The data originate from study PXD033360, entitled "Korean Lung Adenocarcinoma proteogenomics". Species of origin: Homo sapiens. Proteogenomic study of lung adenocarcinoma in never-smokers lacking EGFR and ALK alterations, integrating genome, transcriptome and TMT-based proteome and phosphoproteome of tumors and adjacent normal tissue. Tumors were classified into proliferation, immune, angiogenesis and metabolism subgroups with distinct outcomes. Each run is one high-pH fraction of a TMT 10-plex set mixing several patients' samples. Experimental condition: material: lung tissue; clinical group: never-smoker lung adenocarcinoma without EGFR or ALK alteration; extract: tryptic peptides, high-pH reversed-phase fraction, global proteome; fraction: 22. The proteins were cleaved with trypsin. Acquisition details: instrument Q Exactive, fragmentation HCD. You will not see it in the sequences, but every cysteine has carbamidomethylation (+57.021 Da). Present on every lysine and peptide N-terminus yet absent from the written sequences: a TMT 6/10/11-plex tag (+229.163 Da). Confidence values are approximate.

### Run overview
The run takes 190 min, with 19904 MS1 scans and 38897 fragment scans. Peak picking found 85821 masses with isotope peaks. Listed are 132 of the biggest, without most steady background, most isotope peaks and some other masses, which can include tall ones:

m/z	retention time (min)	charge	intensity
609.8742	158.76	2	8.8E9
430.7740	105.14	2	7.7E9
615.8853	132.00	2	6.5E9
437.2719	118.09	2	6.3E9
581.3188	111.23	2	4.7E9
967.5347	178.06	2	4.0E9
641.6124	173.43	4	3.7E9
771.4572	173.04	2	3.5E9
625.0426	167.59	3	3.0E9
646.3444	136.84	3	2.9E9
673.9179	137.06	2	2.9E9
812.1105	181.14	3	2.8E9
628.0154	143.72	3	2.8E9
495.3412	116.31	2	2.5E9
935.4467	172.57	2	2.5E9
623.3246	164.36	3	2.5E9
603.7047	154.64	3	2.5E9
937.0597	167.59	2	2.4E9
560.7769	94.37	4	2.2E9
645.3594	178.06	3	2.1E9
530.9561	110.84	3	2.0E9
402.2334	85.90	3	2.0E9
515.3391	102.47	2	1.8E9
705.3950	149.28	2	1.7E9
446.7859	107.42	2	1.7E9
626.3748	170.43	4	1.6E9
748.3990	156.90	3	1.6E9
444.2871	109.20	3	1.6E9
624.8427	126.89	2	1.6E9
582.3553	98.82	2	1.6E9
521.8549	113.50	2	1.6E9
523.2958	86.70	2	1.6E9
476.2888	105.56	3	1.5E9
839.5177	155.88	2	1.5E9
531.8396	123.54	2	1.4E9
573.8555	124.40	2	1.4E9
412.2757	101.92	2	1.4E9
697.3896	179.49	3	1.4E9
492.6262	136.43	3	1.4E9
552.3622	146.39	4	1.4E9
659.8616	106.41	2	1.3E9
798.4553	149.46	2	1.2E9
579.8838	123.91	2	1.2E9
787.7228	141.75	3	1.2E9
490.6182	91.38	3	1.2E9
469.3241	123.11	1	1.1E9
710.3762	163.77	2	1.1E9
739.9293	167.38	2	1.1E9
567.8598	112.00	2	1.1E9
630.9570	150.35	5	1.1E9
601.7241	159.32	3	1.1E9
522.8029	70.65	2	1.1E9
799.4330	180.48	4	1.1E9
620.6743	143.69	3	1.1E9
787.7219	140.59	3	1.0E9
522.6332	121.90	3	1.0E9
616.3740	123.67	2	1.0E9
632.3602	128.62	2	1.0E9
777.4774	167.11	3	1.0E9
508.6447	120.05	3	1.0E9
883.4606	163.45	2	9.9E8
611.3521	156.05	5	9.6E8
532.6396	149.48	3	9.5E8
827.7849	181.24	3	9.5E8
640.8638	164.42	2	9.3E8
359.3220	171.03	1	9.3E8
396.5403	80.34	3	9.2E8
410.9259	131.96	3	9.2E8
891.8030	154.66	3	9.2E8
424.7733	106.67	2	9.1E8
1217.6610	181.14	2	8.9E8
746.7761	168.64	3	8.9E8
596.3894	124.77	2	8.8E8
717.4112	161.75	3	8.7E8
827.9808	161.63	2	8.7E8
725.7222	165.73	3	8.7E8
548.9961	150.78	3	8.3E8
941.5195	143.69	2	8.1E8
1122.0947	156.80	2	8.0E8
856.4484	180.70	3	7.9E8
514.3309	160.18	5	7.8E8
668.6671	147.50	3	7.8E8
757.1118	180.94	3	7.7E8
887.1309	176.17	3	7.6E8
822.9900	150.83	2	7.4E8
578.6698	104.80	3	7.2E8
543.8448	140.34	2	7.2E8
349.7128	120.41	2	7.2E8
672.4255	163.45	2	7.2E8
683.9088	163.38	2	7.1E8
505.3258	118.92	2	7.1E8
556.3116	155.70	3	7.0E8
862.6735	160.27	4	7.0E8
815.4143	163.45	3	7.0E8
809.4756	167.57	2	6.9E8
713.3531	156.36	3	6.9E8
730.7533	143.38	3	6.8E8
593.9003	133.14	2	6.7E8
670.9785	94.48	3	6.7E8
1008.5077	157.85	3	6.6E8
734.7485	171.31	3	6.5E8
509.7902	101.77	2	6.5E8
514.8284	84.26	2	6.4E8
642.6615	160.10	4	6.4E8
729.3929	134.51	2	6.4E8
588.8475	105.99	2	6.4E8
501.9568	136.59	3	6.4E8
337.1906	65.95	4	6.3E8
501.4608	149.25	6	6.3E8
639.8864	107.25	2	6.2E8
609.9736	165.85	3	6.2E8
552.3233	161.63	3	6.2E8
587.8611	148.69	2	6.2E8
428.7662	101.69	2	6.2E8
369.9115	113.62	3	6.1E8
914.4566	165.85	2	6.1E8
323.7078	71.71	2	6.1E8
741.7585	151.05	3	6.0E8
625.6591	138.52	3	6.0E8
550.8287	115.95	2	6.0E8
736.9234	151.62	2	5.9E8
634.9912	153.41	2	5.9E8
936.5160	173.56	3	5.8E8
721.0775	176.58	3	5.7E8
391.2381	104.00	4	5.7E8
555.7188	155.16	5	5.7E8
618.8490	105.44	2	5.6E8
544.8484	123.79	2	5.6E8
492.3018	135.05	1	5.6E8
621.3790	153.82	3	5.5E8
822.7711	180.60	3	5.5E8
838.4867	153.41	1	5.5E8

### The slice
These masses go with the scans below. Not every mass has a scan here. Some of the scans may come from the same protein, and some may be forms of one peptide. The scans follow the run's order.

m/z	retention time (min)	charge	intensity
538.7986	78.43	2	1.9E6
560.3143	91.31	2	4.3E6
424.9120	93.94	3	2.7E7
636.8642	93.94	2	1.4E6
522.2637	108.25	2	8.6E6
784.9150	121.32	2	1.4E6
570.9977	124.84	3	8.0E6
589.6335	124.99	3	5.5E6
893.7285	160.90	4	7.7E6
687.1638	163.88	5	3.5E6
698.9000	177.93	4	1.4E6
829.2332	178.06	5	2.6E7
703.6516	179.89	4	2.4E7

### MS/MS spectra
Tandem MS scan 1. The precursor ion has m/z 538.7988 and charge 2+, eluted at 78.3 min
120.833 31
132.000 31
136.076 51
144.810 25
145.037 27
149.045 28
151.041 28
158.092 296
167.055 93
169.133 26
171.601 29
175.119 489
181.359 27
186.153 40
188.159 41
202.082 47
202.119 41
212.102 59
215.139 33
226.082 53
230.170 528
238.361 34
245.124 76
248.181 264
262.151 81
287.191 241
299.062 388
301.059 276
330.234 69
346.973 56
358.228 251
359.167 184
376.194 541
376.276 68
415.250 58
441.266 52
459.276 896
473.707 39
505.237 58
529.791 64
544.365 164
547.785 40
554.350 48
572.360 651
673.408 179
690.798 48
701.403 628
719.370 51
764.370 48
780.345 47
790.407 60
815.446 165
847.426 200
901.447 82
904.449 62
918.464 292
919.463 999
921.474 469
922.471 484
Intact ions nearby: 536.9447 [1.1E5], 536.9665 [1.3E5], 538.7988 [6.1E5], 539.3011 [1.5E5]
Peak labels: 158.092 -> y1-NH3, 175.119 -> y1, 202.082 -> int. NS, 215.139 -> int. TI, 230.170 -> whole tag, 245.124 -> y2-NH3, 262.151 -> y2, 287.191 -> b1, 330.234 -> a2, 358.228 -> b2, 359.167 -> y3-NH3, 376.194 -> y3, 441.266 -> b3-H2O, 459.276 -> b3, 505.237 -> y4, 529.791 -> prec-H2O²⁺, 544.365 -> a4, 554.350 -> b4-H2O, 572.360 -> b4, 673.408 -> a5, 701.403 -> b5, 719.370 -> y6, 790.407 -> y7, 815.446 -> b6
Likeliest peptide: GATIENSR (0.99)

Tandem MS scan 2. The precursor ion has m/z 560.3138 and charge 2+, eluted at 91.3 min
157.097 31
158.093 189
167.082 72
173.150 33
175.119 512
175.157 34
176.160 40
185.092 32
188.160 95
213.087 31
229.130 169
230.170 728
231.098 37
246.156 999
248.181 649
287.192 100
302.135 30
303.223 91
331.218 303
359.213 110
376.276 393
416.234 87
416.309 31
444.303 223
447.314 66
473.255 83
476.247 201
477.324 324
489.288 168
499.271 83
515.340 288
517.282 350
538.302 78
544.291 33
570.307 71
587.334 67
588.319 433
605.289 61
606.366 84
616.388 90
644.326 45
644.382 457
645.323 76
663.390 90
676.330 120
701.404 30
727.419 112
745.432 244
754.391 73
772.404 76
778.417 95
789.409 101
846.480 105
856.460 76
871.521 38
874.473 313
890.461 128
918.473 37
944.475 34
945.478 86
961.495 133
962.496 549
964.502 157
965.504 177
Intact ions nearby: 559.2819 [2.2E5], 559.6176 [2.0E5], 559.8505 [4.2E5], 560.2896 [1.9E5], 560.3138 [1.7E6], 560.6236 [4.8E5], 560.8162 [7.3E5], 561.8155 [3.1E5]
Peak labels: 158.093 -> y1-NH3, 175.119 -> y1, 213.087 -> int. ET-H2O, 229.130 -> y2-NH3, 230.170 -> whole tag, 231.098 -> int. ET, 246.156 -> y2, 302.135 -> int. AET, 303.223 -> a1, 331.218 -> b1, 416.309 -> a2, 444.303 -> b2, 476.247 -> y4, 515.340 -> b3, 605.289 -> y5, 616.388 -> a4, 644.382 -> b4, 676.330 -> y6, 727.419 -> b5-H2O, 745.432 -> b5, 789.409 -> y7, 846.480 -> a6, 856.460 -> b6-H2O, 874.473 -> b6
Likeliest peptide: TLAETEAR (0.99)

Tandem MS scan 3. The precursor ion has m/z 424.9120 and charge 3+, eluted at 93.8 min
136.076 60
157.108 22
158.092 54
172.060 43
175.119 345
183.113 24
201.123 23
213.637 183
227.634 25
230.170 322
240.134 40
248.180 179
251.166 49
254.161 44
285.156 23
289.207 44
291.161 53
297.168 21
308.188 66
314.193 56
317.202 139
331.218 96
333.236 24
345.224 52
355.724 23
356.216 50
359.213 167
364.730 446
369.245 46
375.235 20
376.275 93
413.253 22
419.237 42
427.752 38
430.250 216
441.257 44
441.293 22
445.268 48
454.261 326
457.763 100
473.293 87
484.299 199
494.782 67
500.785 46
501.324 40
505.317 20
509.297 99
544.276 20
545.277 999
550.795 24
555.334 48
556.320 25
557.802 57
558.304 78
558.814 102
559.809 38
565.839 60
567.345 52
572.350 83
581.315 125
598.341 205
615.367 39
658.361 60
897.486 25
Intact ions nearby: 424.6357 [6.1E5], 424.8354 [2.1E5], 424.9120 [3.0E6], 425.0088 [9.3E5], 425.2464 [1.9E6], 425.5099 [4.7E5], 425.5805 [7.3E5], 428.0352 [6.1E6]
Peak labels: 157.108 -> y1-H2O, 158.092 -> y1-NH3, 175.119 -> y1, 230.170 -> whole tag, 251.166 -> y4²⁺, 285.156 -> int. ING, 308.188 -> y5²⁺, 314.193 -> y2-NH3, 331.218 -> y2, 356.216 -> y6-NH3²⁺, 359.213 -> b1, 364.730 -> y6²⁺, 419.237 -> prec-NH3³⁺, 430.250 -> b2, 441.257 -> int. NGLR, 457.763 -> y8²⁺, 484.299 -> y4-NH3, 501.324 -> y4, 545.277 -> b3, 598.341 -> y5-NH3, 615.367 -> y5, 658.361 -> b4, 897.486 -> y8-NH3
Likeliest peptide: EADINGLRR (0.98)

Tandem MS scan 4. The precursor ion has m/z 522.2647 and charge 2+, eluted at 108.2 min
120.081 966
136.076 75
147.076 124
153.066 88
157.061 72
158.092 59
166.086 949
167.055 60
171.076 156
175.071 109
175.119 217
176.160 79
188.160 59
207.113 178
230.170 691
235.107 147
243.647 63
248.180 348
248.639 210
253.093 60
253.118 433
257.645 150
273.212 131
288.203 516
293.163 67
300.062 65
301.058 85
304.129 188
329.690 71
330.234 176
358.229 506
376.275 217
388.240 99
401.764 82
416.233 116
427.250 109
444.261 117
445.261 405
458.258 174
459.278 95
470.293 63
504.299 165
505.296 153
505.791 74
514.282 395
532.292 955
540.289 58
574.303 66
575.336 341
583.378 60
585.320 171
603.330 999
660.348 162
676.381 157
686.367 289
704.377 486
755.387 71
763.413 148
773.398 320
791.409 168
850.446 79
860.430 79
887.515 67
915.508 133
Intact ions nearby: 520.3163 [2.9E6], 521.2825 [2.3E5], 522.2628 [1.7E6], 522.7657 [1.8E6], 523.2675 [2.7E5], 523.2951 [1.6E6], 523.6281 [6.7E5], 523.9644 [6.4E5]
Peak labels: 120.081 -> imm F, 147.076 -> int. SS-CO, 157.061 -> int. SS-H2O, 166.086 -> y1, 175.071 -> int. SS, 230.170 -> whole tag, 235.107 -> y2-H2O, 253.118 -> y2, 330.234 -> a1, 358.229 -> b1, 427.250 -> b2-H2O, 445.261 -> b2, 504.299 -> a3, 514.282 -> b3-H2O, 532.292 -> b3, 575.336 -> a4, 585.320 -> b4-H2O, 603.330 -> b4, 676.381 -> a5, 686.367 -> b5-H2O, 704.377 -> b5, 763.413 -> a6, 773.398 -> b6-H2O, 791.409 -> b6, 860.430 -> b7-H2O
Likeliest peptide: QSSATSSF (0.99)

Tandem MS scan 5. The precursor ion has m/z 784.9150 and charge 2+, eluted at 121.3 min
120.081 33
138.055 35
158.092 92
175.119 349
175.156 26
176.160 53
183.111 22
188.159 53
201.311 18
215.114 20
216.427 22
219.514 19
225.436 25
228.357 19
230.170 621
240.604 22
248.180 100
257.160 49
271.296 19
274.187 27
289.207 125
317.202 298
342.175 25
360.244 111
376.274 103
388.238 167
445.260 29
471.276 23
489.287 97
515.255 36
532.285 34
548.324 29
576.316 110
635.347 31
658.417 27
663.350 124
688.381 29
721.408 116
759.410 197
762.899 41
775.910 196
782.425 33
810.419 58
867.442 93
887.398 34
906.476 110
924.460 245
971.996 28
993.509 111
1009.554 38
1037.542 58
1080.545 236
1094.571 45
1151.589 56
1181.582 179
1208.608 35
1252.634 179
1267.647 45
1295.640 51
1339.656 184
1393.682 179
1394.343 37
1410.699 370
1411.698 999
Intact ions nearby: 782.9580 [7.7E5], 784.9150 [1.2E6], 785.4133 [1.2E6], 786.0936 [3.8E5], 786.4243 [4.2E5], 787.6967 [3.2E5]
Peak labels: 120.081 -> imm F, 158.092 -> y1-NH3, 175.119 -> y1, 230.170 -> whole tag, 257.160 -> y2-NH3, 274.187 -> y2, 289.207 -> a1, 317.202 -> b1, 360.244 -> a2, 388.238 -> b2, 471.276 -> b3-H2O, 489.287 -> b3, 515.255 -> y6-NH3, 532.285 -> y6, 548.324 -> a4, 576.316 -> b4, 663.350 -> b5, 759.410 -> y9, 775.910 -> prec-H2O²⁺, 782.425 -> a6, 810.419 -> b6, 867.442 -> b7, 906.476 -> y10, 924.460 -> b8, 993.509 -> y11, 1009.554 -> a9, 1037.542 -> b9, 1080.545 -> y12, 1094.571 -> b10, 1151.589 -> b11, 1181.582 -> y13, 1208.608 -> b12, 1252.634 -> y14, 1267.647 -> a13, 1295.640 -> b13
Likeliest peptide: SATSSFGGLGGGSVR (0.99)

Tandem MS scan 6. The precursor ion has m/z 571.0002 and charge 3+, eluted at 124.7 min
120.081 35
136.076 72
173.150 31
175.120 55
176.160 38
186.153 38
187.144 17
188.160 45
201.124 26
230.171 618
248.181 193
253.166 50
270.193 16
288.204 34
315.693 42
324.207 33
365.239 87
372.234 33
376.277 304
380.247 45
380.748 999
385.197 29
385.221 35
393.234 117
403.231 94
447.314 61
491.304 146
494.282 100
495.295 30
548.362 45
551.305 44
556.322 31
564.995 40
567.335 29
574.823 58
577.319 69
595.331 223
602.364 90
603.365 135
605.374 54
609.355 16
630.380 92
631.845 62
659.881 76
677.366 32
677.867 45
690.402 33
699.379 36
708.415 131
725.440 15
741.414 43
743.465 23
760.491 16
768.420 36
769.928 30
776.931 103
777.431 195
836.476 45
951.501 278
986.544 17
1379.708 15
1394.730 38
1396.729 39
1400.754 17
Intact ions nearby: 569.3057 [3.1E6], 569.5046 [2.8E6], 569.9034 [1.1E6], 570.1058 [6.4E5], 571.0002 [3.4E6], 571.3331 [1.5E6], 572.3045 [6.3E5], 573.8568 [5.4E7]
Peak labels: 136.076 -> imm Y, 230.171 -> whole tag, 270.193 -> int. LR, 315.693 -> y3-NH3²⁺, 324.207 -> y3²⁺, 365.239 -> a1, 372.234 -> y4-NH3²⁺, 376.277 -> y1, 380.748 -> y4²⁺, 385.221 -> int. DLR, 393.234 -> b1, 491.304 -> y2, 494.282 -> b2, 564.995 -> prec-H2O³⁺, 567.335 -> a3, 577.319 -> b3-H2O, 595.331 -> b3, 609.355 -> y8²⁺, 630.380 -> y3-NH3, 659.881 -> y9²⁺, 690.402 -> b4-H2O, 708.415 -> b4, 743.465 -> y4-NH3, 760.491 -> y4, 836.476 -> b5, 951.501 -> b6, 986.544 -> y6-NH3
Likeliest peptide: YTTIQDLRDK (0.99)

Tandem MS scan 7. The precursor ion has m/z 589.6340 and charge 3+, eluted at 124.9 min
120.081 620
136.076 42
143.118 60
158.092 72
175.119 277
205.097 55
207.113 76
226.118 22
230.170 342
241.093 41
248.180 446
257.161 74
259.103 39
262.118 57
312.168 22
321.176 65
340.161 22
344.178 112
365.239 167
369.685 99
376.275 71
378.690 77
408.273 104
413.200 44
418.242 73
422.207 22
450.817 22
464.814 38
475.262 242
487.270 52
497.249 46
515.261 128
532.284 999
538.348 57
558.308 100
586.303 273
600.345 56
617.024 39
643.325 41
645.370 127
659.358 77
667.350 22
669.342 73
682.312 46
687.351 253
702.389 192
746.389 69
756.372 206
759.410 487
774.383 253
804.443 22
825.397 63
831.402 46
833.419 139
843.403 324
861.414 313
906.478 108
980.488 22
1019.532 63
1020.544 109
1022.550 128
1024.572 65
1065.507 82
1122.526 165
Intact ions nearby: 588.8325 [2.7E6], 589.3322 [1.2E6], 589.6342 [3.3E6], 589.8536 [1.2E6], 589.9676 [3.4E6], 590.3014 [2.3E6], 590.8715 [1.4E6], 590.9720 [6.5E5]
Relative to scan 5, the neutral mass is about 198.06 Da heavier. Shared peaks include scan 5's y1, y6, y9 and y10. Shifted by that mass: that scan's b1 to 515.261 (b3 here), b2 to 586.303 (b4 here), b3 to 687.351 (b5 here), b4 to 774.383 (b6 here), b5 to 861.414 (b7 here).
Peak labels: 120.081 -> imm F, 158.092 -> y1-NH3, 175.119 -> y1, 205.097 -> int. FG, 230.170 -> whole tag, 257.161 -> y2-NH3, 259.103 -> int. GGGS, 262.118 -> int. FGG, 418.242 -> y4, 475.262 -> y5, 487.270 -> a3, 515.261 -> b3, 532.284 -> y6, 558.308 -> a4, 586.303 -> b4, 645.370 -> y7, 659.358 -> a5, 669.342 -> b5-H2O, 687.351 -> b5, 702.389 -> y8, 746.389 -> a6, 756.372 -> b6-H2O, 759.410 -> y9, 774.383 -> b6, 833.419 -> a7, 843.403 -> b7-H2O, 861.414 -> b7, 906.478 -> y10, 1065.507 -> b9, 1122.526 -> b10
Likeliest peptide: Q(-17.03)SSATSSFGGLGGGSVR (0.70); else none of these (0.30)

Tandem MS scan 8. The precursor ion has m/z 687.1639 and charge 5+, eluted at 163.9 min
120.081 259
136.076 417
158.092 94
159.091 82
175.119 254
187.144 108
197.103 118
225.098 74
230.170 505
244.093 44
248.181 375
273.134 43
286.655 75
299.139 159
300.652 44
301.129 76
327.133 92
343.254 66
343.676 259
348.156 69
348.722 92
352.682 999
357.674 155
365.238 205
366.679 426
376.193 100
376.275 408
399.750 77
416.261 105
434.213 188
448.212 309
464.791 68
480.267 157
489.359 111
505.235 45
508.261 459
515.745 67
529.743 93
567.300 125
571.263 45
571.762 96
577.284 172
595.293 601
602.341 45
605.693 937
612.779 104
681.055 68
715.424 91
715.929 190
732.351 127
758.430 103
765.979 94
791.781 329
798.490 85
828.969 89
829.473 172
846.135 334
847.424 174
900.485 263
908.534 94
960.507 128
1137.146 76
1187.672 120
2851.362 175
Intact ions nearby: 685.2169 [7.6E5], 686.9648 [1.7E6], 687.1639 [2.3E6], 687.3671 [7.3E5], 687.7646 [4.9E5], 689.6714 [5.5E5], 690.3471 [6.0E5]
Peak labels: 136.076 -> imm Y, 158.092 -> y1-NH3, 175.119 -> y1, 230.170 -> whole tag, 357.674 -> b4-H2O²⁺, 366.679 -> b4²⁺, 376.193 -> y3, 448.212 -> b5²⁺, 480.267 -> a2, 505.235 -> y4, 508.261 -> b2, 529.743 -> b6²⁺, 567.300 -> a3, 571.263 -> b7-H2O²⁺, 577.284 -> b3-H2O, 595.293 -> b3, 715.929 -> y11²⁺, 732.351 -> b4, 758.430 -> y18³⁺, 847.424 -> y8, 908.534 -> y14²⁺, 960.507 -> y9, 1137.146 -> y18²⁺, 1187.672 -> y19²⁺
Likeliest peptide: DYSHYYTTIQDLR(+0.98)DKILGATIENSR (0.45); else DYSHYYTTIQ(+0.98)DLRDKILGATIENSR (0.40); else none of these (0.15)
The site of the modification is ambiguous.

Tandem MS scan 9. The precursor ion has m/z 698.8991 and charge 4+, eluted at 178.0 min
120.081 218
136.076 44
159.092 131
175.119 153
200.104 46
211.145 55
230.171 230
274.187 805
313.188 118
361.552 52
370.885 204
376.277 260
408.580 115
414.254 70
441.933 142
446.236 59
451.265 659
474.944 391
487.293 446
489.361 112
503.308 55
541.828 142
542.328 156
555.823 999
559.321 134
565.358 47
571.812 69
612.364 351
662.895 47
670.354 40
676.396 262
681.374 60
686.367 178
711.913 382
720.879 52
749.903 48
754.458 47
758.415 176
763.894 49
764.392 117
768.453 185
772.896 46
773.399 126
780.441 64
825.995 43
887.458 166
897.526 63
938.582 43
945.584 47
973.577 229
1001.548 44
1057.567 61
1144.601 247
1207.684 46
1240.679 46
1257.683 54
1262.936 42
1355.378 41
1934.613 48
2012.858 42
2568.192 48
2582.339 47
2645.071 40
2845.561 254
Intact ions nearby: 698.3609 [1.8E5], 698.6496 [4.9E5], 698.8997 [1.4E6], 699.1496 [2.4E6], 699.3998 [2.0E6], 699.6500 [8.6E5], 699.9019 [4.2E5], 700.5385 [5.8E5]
Peak labels: 120.081 -> imm F, 175.119 -> y1, 200.104 -> int. AQ, 230.171 -> whole tag, 274.187 -> y2, 313.188 -> int. AQL, 370.885 -> b8³⁺, 408.580 -> b9³⁺, 446.236 -> y4, 451.265 -> b10³⁺, 474.944 -> b11³⁺, 487.293 -> b7²⁺, 555.823 -> b8²⁺, 559.321 -> y5, 612.364 -> b9²⁺, 670.354 -> y6-NH3, 676.396 -> b10²⁺, 711.913 -> b11²⁺, 758.415 -> y7, 768.453 -> b12²⁺, 887.458 -> y8, 945.584 -> a7, 973.577 -> b7, 1057.567 -> y10, 1144.601 -> y11, 1257.683 -> y12
Likeliest peptide: RFGAQLAHIQALISGIEAQLGDVR (0.99)

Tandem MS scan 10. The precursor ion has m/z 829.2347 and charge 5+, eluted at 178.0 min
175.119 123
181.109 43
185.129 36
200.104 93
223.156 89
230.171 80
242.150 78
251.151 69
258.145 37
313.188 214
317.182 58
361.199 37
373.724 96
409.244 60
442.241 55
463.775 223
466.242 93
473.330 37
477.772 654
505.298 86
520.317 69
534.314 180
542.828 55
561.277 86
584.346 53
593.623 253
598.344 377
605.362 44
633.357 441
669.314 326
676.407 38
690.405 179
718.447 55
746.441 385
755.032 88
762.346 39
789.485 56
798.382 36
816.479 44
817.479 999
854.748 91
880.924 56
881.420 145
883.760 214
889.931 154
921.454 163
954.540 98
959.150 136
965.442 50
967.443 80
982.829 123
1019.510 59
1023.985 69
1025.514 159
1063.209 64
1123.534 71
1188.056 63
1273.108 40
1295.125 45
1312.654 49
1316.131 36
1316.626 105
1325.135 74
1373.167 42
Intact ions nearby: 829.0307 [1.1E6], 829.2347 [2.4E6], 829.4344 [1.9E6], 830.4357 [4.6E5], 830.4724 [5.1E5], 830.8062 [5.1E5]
Peak labels: 175.119 -> y1, 185.129 -> int. LA, 200.104 -> int. AQ, 223.156 -> int. HI-CO, 230.171 -> whole tag, 242.150 -> int. QL, 251.151 -> int. HI, 258.145 -> int. ISG, 313.188 -> int. AQL, 442.241 -> int. DVRA, 466.242 -> y3, 477.772 -> b7²⁺, 505.298 -> b3, 534.314 -> b8²⁺, 561.277 -> y8²⁺, 593.623 -> y14³⁺, 598.344 -> b9²⁺, 605.362 -> a4, 633.357 -> b4, 669.314 -> y10²⁺, 690.405 -> b11²⁺, 718.447 -> a5, 746.441 -> b5, 755.032 -> y19³⁺, 762.346 -> y12²⁺, 789.485 -> a6, 817.479 -> b6, 854.748 -> y22³⁺, 880.924 -> y14-H2O²⁺, 881.420 -> y14-NH3²⁺, 883.760 -> y23³⁺, 889.931 -> y14²⁺, 921.454 -> y24³⁺, 954.540 -> b7, 959.150 -> y25³⁺, 965.442 -> y7, 967.443 -> y16-NH3²⁺, 982.829 -> y26³⁺, 1023.985 -> y17-NH3²⁺, 1025.514 -> y27³⁺, 1063.209 -> y28³⁺, 1123.534 -> y19-NH3²⁺, 1188.056 -> y20-NH3²⁺, 1273.108 -> y22-NH3²⁺, 1316.131 -> y23-H2O²⁺, 1316.626 -> y23-NH3²⁺, 1325.135 -> y23²⁺, 1373.167 -> y24-NH3²⁺
Likeliest peptide: FGAQLAHIQALISGIEAQLGDVRADSERQNQEYQR with an M+1 precursor (0.99)

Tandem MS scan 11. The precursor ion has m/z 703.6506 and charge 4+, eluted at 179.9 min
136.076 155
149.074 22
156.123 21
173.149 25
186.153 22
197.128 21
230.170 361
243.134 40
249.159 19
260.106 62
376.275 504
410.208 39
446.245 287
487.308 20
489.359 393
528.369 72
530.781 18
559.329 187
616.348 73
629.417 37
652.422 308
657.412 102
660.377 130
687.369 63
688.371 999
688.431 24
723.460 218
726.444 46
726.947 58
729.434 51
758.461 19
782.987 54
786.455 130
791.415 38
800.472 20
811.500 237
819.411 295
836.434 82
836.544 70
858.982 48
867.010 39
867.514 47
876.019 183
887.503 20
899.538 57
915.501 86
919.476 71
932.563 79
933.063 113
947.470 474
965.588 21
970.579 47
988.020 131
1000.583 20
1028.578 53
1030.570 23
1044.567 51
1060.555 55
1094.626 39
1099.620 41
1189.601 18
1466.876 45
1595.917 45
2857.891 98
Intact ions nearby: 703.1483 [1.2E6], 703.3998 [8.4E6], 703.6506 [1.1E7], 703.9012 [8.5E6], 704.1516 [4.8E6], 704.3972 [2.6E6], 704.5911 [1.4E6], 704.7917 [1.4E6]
Peak labels: 136.076 -> imm Y, 230.170 -> whole tag, 243.134 -> int. LE, 260.106 -> int. MQ, 376.275 -> y1, 446.245 -> b2, 487.308 -> int. KE, 489.359 -> y2, 528.369 -> int. GLK, 559.329 -> b3, 616.348 -> int. KEE, 652.422 -> y3, 657.412 -> int. EGLK, 660.377 -> a4, 688.371 -> b4, 723.460 -> y4, 726.444 -> y8²⁺, 726.947 -> y8²⁺ M+1, 729.434 -> int. LKEE, 782.987 -> y9²⁺, 791.415 -> a5, 811.500 -> y10²⁺, 819.411 -> b5, 836.544 -> y5, 858.982 -> b11²⁺, 867.010 -> y11-H2O²⁺, 867.514 -> y11-NH3²⁺, 876.019 -> y11²⁺, 919.476 -> a6, 932.563 -> y12²⁺, 933.063 -> y12²⁺ M+1, 947.470 -> b6, 965.588 -> y6, 988.020 -> b13²⁺, 1044.567 -> b14²⁺, 1060.555 -> b7, 1094.626 -> y7, 1189.601 -> b8
Likeliest peptide: TDLEMQIEGLKEELAYLK with an M+1 precursor (0.99)

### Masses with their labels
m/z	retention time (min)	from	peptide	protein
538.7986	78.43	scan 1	GATIENSR	KRT19 (or a close relative)
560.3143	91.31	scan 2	TLAETEAR	KRT19 (or a close relative)
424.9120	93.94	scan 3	EADINGLRR	KRT19 (or a close relative)
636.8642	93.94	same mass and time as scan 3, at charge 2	EADINGLRR	KRT19 (or a close relative)
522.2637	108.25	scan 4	QSSATSSF	KRT19 (or a close relative)
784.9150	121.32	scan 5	SATSSFGGLGGGSVR	KRT19 (or a close relative)
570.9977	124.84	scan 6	YTTIQDLRDK	KRT19 (or a close relative)
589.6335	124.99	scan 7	Q(-17.03)SSATSSFGGLGGGSVR (uncertain)	KRT19 (or a close relative), if the peptide is right
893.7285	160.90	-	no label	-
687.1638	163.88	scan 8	DYSHYYTTIQDLR(+0.98)DKILGATIENSR (site uncertain)	KRT19 (or a close relative)
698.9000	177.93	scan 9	RFGAQLAHIQALISGIEAQLGDVR	KRT19 (or a close relative)
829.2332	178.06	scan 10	FGAQLAHIQALISGIEAQLGDVRADSERQNQEYQR with an M+1 precursor	KRT19 (or a close relative)
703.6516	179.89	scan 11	TDLEMQIEGLKEELAYLK with an M+1 precursor	KRT19 (or a close relative)

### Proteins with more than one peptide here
- Scans 1, 2, 3, 4, 5, 6, 8, 9, 10 and 11: 10 peptides of Keratin, type I cytoskeletal 19 (KRT19, P08727). These scans cover residues 8-24, 126-150, 180-188, 198-215 and 323-365 of its 400 residues. 2 of the peptides could also come from a close relative. Scan 7 may belong here too.